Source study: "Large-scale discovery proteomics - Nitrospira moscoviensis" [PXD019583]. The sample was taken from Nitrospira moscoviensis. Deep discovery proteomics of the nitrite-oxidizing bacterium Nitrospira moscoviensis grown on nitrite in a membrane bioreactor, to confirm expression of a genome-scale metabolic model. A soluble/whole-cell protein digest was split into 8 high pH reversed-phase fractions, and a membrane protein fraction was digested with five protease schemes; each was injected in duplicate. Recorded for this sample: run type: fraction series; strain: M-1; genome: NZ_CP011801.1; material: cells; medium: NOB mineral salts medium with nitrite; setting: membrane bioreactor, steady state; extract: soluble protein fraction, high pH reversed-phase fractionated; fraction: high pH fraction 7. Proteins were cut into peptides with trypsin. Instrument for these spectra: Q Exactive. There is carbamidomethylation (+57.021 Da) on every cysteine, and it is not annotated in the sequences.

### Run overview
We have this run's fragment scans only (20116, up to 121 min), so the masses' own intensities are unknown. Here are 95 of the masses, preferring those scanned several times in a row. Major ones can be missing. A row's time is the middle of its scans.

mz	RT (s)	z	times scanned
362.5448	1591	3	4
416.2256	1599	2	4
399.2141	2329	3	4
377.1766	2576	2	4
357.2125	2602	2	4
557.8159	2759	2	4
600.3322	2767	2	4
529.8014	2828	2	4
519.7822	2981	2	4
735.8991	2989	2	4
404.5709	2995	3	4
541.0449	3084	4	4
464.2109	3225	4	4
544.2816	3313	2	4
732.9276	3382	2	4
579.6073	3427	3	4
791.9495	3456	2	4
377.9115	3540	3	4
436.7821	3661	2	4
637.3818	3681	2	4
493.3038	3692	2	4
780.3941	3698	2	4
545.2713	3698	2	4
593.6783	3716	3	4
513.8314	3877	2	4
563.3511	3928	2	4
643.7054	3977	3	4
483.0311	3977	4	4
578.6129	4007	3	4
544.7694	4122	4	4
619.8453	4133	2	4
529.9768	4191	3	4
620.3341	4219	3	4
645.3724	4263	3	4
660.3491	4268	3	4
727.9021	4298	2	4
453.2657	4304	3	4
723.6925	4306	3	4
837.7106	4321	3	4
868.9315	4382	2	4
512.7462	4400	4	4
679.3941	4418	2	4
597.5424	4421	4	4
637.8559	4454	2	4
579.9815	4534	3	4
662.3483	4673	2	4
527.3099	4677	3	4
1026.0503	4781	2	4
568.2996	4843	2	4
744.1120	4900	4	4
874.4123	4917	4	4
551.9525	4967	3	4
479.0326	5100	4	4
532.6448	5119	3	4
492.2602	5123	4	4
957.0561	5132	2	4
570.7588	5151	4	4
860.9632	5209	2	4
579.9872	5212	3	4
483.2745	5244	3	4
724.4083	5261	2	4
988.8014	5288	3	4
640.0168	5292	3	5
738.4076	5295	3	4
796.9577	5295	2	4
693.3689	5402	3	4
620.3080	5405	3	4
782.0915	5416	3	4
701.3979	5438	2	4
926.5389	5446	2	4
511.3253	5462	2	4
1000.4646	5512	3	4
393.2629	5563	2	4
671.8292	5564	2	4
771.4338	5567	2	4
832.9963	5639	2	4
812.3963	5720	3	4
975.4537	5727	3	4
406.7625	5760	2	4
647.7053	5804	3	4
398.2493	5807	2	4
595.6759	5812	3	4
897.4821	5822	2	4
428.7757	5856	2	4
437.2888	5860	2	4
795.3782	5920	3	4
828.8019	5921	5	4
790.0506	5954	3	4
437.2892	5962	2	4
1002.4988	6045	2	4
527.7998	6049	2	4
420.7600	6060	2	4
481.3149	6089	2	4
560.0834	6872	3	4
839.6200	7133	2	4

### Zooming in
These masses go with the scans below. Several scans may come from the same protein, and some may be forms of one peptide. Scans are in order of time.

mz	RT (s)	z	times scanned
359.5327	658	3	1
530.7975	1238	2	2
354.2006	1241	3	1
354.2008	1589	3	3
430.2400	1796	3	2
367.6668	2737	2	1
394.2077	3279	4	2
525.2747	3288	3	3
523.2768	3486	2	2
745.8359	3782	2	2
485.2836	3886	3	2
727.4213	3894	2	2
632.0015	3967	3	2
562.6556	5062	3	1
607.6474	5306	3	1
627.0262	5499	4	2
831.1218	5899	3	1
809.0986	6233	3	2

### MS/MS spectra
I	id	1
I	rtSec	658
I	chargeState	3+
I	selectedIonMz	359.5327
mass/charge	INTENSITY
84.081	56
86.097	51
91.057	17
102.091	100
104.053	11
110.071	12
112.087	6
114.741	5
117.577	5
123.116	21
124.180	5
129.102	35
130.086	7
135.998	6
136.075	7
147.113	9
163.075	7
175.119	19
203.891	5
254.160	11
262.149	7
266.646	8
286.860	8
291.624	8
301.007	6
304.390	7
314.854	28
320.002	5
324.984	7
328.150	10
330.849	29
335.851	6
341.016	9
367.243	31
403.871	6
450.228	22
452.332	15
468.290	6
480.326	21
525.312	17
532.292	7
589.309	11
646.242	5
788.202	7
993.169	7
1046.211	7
Top hit: RPLLM(ox)STSR [high, 99%]
From: Adenosyl-chloride synthase (NITMOv2_3319, A0A0K2GGF8)
Ions assigned:
86.10 → immonium L/I
104.05 → immonium M
112.09 → immonium R-NH3
175.12 → y1
254.16 → b2
262.15 → y2
367.24 → b3
450.23 → y4
452.33 → a4
480.33 → b4

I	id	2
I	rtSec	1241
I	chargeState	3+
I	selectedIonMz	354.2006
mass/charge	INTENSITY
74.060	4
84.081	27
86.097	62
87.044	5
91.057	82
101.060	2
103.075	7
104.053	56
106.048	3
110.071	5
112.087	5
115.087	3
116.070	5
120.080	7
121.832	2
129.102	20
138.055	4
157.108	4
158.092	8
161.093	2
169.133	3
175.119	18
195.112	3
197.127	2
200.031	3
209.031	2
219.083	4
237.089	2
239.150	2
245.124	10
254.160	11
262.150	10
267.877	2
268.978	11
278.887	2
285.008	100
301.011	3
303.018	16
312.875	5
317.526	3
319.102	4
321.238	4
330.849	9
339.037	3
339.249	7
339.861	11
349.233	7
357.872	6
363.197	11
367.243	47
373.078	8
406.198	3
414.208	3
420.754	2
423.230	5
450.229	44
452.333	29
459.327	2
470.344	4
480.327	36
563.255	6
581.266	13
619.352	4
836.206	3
Against scan 1, this peptide measures about 16.00 Da lighter. The peaks in common include scan 1's b2, b3, b4, y1, y2 and y4.
Top hit: RPLLMSTSR [high, 99%]
From: Adenosyl-chloride synthase (NITMOv2_3319, A0A0K2GGF8)
Ions assigned:
74.06 → immonium T
86.10 → immonium L/I
104.05 → immonium M
112.09 → immonium R-NH3
157.11 → y1-H2O
158.09 → y1-NH3
175.12 → y1
245.12 → y2-NH3
254.16 → b2
262.15 → y2
339.25 → a3
349.23 → b3-H2O
363.20 → y3
367.24 → b3
450.23 → y4
452.33 → a4
480.33 → b4
563.26 → y5-H2O
581.27 → y5

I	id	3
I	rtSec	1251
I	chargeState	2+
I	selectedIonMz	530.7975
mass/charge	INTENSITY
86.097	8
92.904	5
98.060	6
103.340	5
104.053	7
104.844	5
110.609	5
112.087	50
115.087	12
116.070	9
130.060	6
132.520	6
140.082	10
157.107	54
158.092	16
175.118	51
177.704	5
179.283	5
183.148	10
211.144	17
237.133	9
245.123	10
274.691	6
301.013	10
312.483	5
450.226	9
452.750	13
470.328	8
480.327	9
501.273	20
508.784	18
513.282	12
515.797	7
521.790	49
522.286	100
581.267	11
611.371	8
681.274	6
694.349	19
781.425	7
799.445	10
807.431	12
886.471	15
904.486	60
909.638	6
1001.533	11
Same neutral mass as scan 2, in a different charge state and at about the same time. The peaks in common include that scan's b4, y1, y4 and y5.
Top hit: RPLLMSTSR [high, 99%]
From: Adenosyl-chloride synthase (NITMOv2_3319, A0A0K2GGF8)
Ions assigned:
86.10 → immonium L/I
104.05 → immonium M
112.09 → immonium R-NH3
157.11 → y1-H2O
158.09 → y1-NH3
175.12 → y1
183.15 → int(PL-CO)
211.14 → int(PL)
237.13 → b2-NH3
245.12 → y2-NH3
450.23 → y4
452.75 → y8++
480.33 → b4
521.79 → prec-H2O++
522.29 → prec-NH3++
581.27 → y5
611.37 → b5
694.35 → y6
781.43 → b7-H2O
799.45 → b7
807.43 → y7
886.47 → b8
904.49 → y8

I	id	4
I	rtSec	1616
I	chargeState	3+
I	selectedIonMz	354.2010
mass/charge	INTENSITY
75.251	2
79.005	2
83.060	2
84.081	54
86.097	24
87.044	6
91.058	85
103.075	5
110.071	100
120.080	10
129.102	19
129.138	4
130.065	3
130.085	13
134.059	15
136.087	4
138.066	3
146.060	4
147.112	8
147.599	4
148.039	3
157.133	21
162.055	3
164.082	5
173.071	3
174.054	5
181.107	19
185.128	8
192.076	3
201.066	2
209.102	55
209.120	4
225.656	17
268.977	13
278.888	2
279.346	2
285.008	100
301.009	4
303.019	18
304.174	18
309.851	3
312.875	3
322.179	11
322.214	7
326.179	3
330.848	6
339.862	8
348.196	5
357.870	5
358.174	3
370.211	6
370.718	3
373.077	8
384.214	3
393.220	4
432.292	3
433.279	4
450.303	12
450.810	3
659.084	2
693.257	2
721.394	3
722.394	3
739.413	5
Top hit: unassigned

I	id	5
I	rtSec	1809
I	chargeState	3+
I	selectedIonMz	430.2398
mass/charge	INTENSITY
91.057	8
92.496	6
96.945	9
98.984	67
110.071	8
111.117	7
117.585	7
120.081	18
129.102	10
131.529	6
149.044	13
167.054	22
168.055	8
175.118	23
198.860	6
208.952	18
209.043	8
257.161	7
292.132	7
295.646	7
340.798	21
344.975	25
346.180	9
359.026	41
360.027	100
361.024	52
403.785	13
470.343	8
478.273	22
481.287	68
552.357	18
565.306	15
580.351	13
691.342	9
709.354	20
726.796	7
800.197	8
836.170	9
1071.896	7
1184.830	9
Top hit: RVPAGVGSSGFVR [fairly high, 90%]
From: tRNA-splicing ligase RtcB (rtcB, A0A0K2GFB1)
Ions assigned:
120.08 → b2-NH3++
175.12 → y1
257.16 → y2-NH3
346.18 → y7-H2O++
478.27 → y4
481.29 → b5
552.36 → a6
565.31 → y5
580.35 → b6
691.34 → y7-H2O
709.35 → y7

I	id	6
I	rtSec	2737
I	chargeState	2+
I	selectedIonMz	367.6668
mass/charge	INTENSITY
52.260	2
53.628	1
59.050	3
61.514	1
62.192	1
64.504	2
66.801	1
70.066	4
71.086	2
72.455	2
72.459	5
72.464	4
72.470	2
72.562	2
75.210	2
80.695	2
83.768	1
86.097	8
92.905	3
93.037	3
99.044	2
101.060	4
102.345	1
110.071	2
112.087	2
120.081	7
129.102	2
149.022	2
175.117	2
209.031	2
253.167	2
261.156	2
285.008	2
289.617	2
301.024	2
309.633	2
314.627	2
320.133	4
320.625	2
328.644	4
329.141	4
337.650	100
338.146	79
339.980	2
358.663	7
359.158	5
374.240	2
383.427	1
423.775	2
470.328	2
Top hit: unknown

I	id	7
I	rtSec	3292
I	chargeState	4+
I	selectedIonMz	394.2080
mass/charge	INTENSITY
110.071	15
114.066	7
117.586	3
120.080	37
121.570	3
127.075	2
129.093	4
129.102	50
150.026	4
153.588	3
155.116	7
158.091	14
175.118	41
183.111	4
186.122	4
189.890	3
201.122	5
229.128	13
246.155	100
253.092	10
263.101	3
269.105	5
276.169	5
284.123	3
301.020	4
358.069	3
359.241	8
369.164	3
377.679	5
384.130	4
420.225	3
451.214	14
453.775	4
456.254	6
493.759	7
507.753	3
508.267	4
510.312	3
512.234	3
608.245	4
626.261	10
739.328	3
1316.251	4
Top hit: FKELMHDLSNIAR [high, 98%]
From: Phospho-2-dehydro-3-deoxyheptonate aldolase (aroF, A0A0K2G860)
Ions assigned:
110.07 → immonium H
120.08 → immonium F
158.09 → y1-NH3
175.12 → y1
183.11 → int(LS-H2O)
201.12 → int(LS)
229.13 → y2-NH3
246.16 → y2
253.09 → int(HD)
269.11 → int(MH)
276.17 → b2
359.24 → y3
384.13 → int(MHD)
451.21 → b7++
456.25 → y4-NH3
507.75 → b8++

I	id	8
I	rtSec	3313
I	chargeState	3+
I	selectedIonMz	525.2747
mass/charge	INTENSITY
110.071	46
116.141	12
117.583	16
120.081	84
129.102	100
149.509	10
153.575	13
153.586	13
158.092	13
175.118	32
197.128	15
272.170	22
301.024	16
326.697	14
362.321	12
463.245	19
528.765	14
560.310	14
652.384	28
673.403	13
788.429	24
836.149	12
Top hit: FKELMHDLSNIAR [high, 98%]
From: Phospho-2-dehydro-3-deoxyheptonate aldolase (aroF, A0A0K2G860)
Ions assigned:
110.07 → immonium H
120.08 → immonium F
158.09 → y1-NH3
175.12 → y1
463.25 → y8++
528.77 → y9++
560.31 → y5
673.40 → y6
788.43 → y7

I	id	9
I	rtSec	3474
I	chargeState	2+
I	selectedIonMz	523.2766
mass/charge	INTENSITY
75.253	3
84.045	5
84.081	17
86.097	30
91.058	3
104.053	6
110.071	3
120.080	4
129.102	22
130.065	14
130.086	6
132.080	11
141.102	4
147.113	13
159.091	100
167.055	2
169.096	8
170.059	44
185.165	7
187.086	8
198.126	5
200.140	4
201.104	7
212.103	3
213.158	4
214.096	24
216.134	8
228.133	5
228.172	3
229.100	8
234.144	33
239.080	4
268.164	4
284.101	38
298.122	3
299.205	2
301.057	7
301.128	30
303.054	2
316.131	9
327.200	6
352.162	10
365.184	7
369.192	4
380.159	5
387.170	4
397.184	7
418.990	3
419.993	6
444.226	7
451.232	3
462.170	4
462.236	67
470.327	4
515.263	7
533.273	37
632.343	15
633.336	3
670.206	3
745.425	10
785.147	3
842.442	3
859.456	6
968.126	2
Top hit: WNLVAPMSK [high, 99%]
From: Phospho-2-dehydro-3-deoxyheptonate aldolase (aroF, A0A0K2G860)
Ions assigned:
84.08 → immonium K-NH3
86.10 → immonium L/I
104.05 → immonium M
129.10 → y1-H2O
130.09 → y1-NH3
141.10 → int(AP-CO)
147.11 → y1
159.09 → immonium W
169.10 → int(AP)
185.17 → int(LV-CO)
200.14 → int(NL-CO)
201.10 → int(PM-CO)
213.16 → int(LV)
216.13 → y2-H2O
228.13 → int(NL)
229.10 → int(PM)
234.14 → y2
268.16 → int(VAP)
284.10 → b2-NH3
298.12 → int(PMS-H2O)
301.13 → b2
316.13 → int(PMS)
327.20 → int(NLV)
365.18 → y3
387.17 → int(APMS)
397.18 → b3-NH3
444.23 → y4-H2O
462.24 → y4
515.26 → y5-H2O
533.27 → y5
632.34 → y6
745.43 → y7
842.44 → y8-NH3

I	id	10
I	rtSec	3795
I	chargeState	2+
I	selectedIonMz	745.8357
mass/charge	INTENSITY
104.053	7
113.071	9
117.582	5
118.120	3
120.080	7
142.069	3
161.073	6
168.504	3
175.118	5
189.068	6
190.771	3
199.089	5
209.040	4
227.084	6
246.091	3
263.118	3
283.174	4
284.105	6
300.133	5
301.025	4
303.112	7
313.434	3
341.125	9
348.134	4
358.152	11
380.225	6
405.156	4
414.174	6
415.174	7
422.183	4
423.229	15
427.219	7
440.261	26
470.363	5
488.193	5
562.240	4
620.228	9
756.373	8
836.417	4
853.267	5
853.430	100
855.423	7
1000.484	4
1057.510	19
Top hit: GMGGMGFPGMQPPAR [high, 99%]
From: Putative Lipoprotein, TraT related (NITMOv2_4832, A0A0K2GJR9)
Ions assigned:
104.05 → immonium M
120.08 → immonium F
161.07 → a2
175.12 → y1
189.07 → b2
246.09 → b3
303.11 → b4
423.23 → y4-NH3
427.22 → y8++
440.26 → y4
620.23 → b7-H2O
756.37 → y7
836.42 → y8-NH3
853.43 → y8
1000.48 → y9
1057.51 → y10

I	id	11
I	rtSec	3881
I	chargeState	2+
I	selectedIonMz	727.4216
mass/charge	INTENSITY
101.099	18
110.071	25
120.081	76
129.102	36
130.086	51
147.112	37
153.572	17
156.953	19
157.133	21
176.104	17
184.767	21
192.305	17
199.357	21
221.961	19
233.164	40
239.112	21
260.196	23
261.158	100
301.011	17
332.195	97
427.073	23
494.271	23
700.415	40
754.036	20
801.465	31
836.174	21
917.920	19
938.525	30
Top hit: LFALAHTPETLLK [high, 99%]
From: Endonuclease III (nth, A0A0K2GJT8)
Ions assigned:
110.07 → immonium H
120.08 → immonium F
129.10 → y1-H2O
130.09 → y1-NH3
147.11 → y1
233.16 → a2
239.11 → int(HT)
260.20 → y2
261.16 → b2
332.20 → b3
700.42 → y6
801.47 → y7
938.53 → y8

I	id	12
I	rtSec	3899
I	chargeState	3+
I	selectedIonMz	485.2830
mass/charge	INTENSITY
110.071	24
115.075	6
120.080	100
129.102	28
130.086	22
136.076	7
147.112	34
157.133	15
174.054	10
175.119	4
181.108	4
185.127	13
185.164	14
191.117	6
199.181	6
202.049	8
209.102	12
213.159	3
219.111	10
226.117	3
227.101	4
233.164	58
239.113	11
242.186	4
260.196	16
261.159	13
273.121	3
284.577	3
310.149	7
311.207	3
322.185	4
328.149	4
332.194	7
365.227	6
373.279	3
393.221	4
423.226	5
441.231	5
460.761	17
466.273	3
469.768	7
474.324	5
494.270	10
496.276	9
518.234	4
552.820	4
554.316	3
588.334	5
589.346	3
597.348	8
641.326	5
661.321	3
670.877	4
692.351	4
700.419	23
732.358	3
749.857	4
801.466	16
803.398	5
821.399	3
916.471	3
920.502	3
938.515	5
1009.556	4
Same neutral mass as scan 11, in a different charge state and at about the same time. The peaks in common include scan 11's b2, b3, y1, y2, y6, y7 and y8.
Top hit: LFALAHTPETLLK [high, 99%]
From: Endonuclease III (nth, A0A0K2GJT8)
Ions assigned:
110.07 → immonium H
120.08 → immonium F
129.10 → y1-H2O
130.09 → y1-NH3
147.11 → y1
157.13 → int(AL-CO)
181.11 → int(AH-CO)
185.13 → int(AL)
191.12 → int(FA-CO)
209.10 → int(AH)
219.11 → int(FA)
227.10 → int(PE)
233.16 → a2
239.11 → int(HT)
242.19 → y2-H2O
260.20 → y2
261.16 → b2
310.15 → int(AHT)
322.19 → int(LAH)
328.15 → int(TPE)
332.19 → b3
373.28 → y3
393.22 → int(ALAH)
441.23 → int(PETL)
460.76 → y8-H2O++
469.77 → y8++
474.32 → y4
496.28 → y9-H2O++
552.82 → y10-H2O++
554.32 → int(PETLL)
588.33 → y11-H2O++
597.35 → y11++
670.88 → y12++
700.42 → y6
801.47 → y7
920.50 → y8-H2O
938.52 → y8
1009.56 → y9

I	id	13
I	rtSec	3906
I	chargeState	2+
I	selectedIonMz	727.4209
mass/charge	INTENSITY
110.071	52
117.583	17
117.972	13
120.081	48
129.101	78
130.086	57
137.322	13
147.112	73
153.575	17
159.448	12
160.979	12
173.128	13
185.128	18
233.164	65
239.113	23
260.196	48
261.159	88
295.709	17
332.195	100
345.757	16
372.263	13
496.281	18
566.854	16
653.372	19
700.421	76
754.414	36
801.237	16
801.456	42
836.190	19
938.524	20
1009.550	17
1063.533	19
The same neutral mass as scan 12, in a different charge state and at about the same time. Recurring here: scan 12's b2, b3, y1, y2, y6, y7, y8 and y9.
Top hit: LFALAHTPETLLK [high, 99%]
From: Endonuclease III (nth, A0A0K2GJT8)
Ions assigned:
110.07 → immonium H
120.08 → immonium F
129.10 → y1-H2O
130.09 → y1-NH3
147.11 → y1
185.13 → int(AL)
233.16 → a2
239.11 → int(HT)
260.20 → y2
261.16 → b2
332.20 → b3
496.28 → y9-H2O++
653.37 → b6
700.42 → y6
754.41 → b7
801.46 → y7
938.52 → y8
1009.55 → y9
1063.53 → b10-H2O

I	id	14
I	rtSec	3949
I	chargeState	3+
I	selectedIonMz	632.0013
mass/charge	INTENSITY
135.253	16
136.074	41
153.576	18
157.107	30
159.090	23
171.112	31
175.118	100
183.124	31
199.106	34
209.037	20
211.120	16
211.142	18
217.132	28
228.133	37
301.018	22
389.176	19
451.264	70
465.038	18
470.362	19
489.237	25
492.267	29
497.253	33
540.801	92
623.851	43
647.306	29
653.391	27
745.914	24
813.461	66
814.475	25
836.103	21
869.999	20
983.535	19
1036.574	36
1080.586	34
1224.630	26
Top hit: LNPTPFGSPPYLIHANR [fairly high, 90%]
From: Protein nucleotidyltransferase YdiU (ydiU, A0A0K2GK34)
Ions assigned:
136.07 → immonium Y
157.11 → y1-H2O
175.12 → y1
228.13 → b2
389.18 → int(PFGS)
492.27 → y8++
497.25 → y4
540.80 → y9++
983.54 → y8
1080.59 → y9
1224.63 → y11

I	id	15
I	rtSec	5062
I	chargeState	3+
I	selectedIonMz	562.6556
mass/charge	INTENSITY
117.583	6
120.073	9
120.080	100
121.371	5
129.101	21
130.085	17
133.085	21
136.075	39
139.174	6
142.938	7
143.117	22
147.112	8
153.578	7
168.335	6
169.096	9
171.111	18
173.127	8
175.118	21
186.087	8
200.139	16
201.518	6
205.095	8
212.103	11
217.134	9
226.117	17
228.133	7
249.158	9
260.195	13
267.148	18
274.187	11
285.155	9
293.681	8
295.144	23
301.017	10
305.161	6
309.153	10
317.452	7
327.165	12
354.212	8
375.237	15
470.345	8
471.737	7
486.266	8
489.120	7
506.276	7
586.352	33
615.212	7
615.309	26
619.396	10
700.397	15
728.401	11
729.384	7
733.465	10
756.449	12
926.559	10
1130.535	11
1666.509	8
Top hit: TRLDELPQFINVLK [fairly high, 90%]
From: Putative Undecaprenyl-phosphate galactose phosphotransferase RfbP (NITMOv2_3412, A0A0K2GG21)
Ions assigned:
120.08 → immonium F
129.10 → y1-H2O
130.09 → y1-NH3
147.11 → y1
260.20 → y2
354.21 → b3-NH3
486.27 → b4
615.31 → b5
700.40 → a6
728.40 → b6
733.47 → y6

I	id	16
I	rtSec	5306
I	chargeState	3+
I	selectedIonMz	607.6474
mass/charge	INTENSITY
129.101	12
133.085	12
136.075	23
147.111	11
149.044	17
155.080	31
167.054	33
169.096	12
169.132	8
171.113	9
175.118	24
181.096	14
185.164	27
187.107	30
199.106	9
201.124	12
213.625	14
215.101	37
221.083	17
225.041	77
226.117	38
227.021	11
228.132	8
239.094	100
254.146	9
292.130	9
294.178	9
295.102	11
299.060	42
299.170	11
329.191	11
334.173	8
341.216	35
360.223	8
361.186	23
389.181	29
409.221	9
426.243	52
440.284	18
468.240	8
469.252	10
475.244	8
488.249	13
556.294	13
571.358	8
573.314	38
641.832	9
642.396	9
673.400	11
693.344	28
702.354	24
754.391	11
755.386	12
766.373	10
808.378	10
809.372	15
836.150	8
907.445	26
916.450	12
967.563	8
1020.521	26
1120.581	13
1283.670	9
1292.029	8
Top hit: VDVPGAYVLVDHSFFR [high, 99%]
From: Cu-NIR (NITMOv2_0086, A0A0K2G7F6)
Ions assigned:
136.08 → immonium Y
175.12 → y1
187.11 → a2
215.10 → b2
226.12 → int(PGA)
292.13 → int(GAY)
334.17 → int(AYV)
389.18 → int(PGAY)
468.24 → b5
469.25 → y3
488.25 → int(PGAYV)
556.29 → y4
641.83 → y10++
693.34 → y5
702.35 → b7
754.39 → y13++
808.38 → y6
907.45 → y7
1020.52 → y8
Probably co-isolated: VIQVIGPVVDVEFPPGR (3+, m/z 607.68): y3 329.19, b3 341.22, y4 426.24, b4 440.28, y5 573.31, y8 916.45

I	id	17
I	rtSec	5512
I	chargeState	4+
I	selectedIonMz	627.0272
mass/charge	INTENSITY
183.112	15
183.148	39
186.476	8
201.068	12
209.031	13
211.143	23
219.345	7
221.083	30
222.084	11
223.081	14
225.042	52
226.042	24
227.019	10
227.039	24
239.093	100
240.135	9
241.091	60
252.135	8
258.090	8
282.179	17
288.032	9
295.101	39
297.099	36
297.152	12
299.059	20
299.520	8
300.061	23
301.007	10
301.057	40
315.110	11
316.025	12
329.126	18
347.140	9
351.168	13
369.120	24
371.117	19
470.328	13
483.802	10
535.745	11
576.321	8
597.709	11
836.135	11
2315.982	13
Top hit: no peptide assigned

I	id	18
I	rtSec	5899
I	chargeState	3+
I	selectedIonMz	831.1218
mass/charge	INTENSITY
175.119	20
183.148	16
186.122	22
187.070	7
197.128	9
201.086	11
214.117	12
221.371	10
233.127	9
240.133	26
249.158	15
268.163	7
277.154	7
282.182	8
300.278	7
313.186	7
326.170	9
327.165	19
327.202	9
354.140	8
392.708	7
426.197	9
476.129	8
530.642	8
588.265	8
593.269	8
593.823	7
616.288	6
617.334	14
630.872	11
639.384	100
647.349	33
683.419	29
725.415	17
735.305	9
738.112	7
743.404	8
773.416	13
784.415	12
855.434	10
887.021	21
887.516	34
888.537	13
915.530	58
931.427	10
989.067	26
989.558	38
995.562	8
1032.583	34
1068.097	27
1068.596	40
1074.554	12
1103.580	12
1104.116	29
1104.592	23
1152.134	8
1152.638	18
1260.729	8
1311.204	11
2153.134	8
Top hit: GEPAASFGPLIGDPIRLDLQGPLR as its M+2 isotope [fairly high, 90%]
From: Adenosyl-chloride synthase (NITMOv2_3319, A0A0K2GGF8)
Ions assigned:
175.12 → y1
187.07 → b2
240.13 → int(PAA)
268.16 → int(GPL)
277.15 → y5-NH3++
326.17 → int(DPI)
327.17 → int(PAAS)
426.20 → b5
630.87 → y11-NH3++
639.38 → y11++
683.42 → y6
725.42 → y13++
887.02 → y16++
887.52 → y16++ isotope
915.53 → y17++
989.07 → y18++
1032.58 → y19++
1068.10 → y20++
1068.60 → y20++ isotope
1152.13 → y22++
1152.64 → y22++ isotope
1260.73 → y11-NH3

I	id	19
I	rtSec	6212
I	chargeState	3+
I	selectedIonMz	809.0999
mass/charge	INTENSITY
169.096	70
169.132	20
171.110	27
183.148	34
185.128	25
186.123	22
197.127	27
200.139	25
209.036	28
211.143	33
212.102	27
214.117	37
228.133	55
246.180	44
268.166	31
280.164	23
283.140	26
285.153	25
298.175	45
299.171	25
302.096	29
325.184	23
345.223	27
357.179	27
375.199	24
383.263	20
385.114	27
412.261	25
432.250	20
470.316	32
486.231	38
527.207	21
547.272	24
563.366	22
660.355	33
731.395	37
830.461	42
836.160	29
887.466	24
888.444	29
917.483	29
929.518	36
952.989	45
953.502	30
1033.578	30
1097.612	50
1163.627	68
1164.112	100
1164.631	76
Top hit: EAFGVALEALGGVNPAVVALDADVK [fairly high, 90%]
From: Transketolase (Tktl, A0A0K2GG43)
Ions assigned:
214.12 → int(GGV)
228.13 → int(GVA)
246.18 → y2
268.17 → int(PAV)
283.14 → int(NPA)
299.17 → int(ALGG)
302.10 → int(DAD)
375.20 → int(AFGV)
383.26 → int(VVAL)
432.25 → y4
486.23 → b5-H2O
547.27 → y5
660.36 → y6
731.40 → y7
830.46 → y8
888.44 → b9
929.52 → y9
1097.61 → y11

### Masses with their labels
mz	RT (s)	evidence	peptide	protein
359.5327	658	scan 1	RPLLM(ox)STSR	Adenosyl-chloride synthase (A0A0K2GGF8)
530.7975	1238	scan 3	RPLLMSTSR	Adenosyl-chloride synthase (A0A0K2GGF8)
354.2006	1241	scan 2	RPLLMSTSR	Adenosyl-chloride synthase (A0A0K2GGF8)
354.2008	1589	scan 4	unlabelled	-
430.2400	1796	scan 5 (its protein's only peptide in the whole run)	RVPAGVGSSGFVR	rtcB (rests on one peptide)
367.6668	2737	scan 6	unlabelled	-
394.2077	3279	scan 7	FKELMHDLSNIAR	aroF
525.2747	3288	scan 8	FKELMHDLSNIAR	aroF
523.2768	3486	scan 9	WNLVAPMSK	aroF
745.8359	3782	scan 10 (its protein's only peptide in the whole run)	GMGGMGFPGMQPPAR	Putative Lipoprotein, TraT related (A0A0K2GJR9) (rests on one peptide)
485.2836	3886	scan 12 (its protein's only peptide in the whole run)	LFALAHTPETLLK	nth (rests on one peptide)
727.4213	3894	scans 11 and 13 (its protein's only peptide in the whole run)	LFALAHTPETLLK	nth (rests on one peptide)
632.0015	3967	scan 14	LNPTPFGSPPYLIHANR	ydiU
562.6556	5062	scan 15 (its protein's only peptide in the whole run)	TRLDELPQFINVLK	Putative Undecaprenyl-phosphate galactose phosphotransferase RfbP (A0A0K2GG21) (rests on one peptide)
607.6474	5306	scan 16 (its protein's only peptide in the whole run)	VDVPGAYVLVDHSFFR	Cu-NIR (A0A0K2G7F6) (rests on one peptide)
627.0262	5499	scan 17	unlabelled	-
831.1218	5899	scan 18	GEPAASFGPLIGDPIRLDLQGPLR as its M+2 isotope	Adenosyl-chloride synthase (A0A0K2GGF8)
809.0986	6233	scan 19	EAFGVALEALGGVNPAVVALDADVK	Tktl

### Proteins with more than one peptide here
- Scans 1, 2, 3 and 18: 2 peptides of Adenosyl-chloride synthase (NITMOv2_3319, A0A0K2GGF8). These scans cover residues 82-90 and 146-169 of its 266 residues.
- Scans 7, 8 and 9: 2 peptides of Phospho-2-dehydro-3-deoxyheptonate aldolase (aroF, A0A0K2G860). These scans cover residues 277-285 and 319-331 of its 337 residues.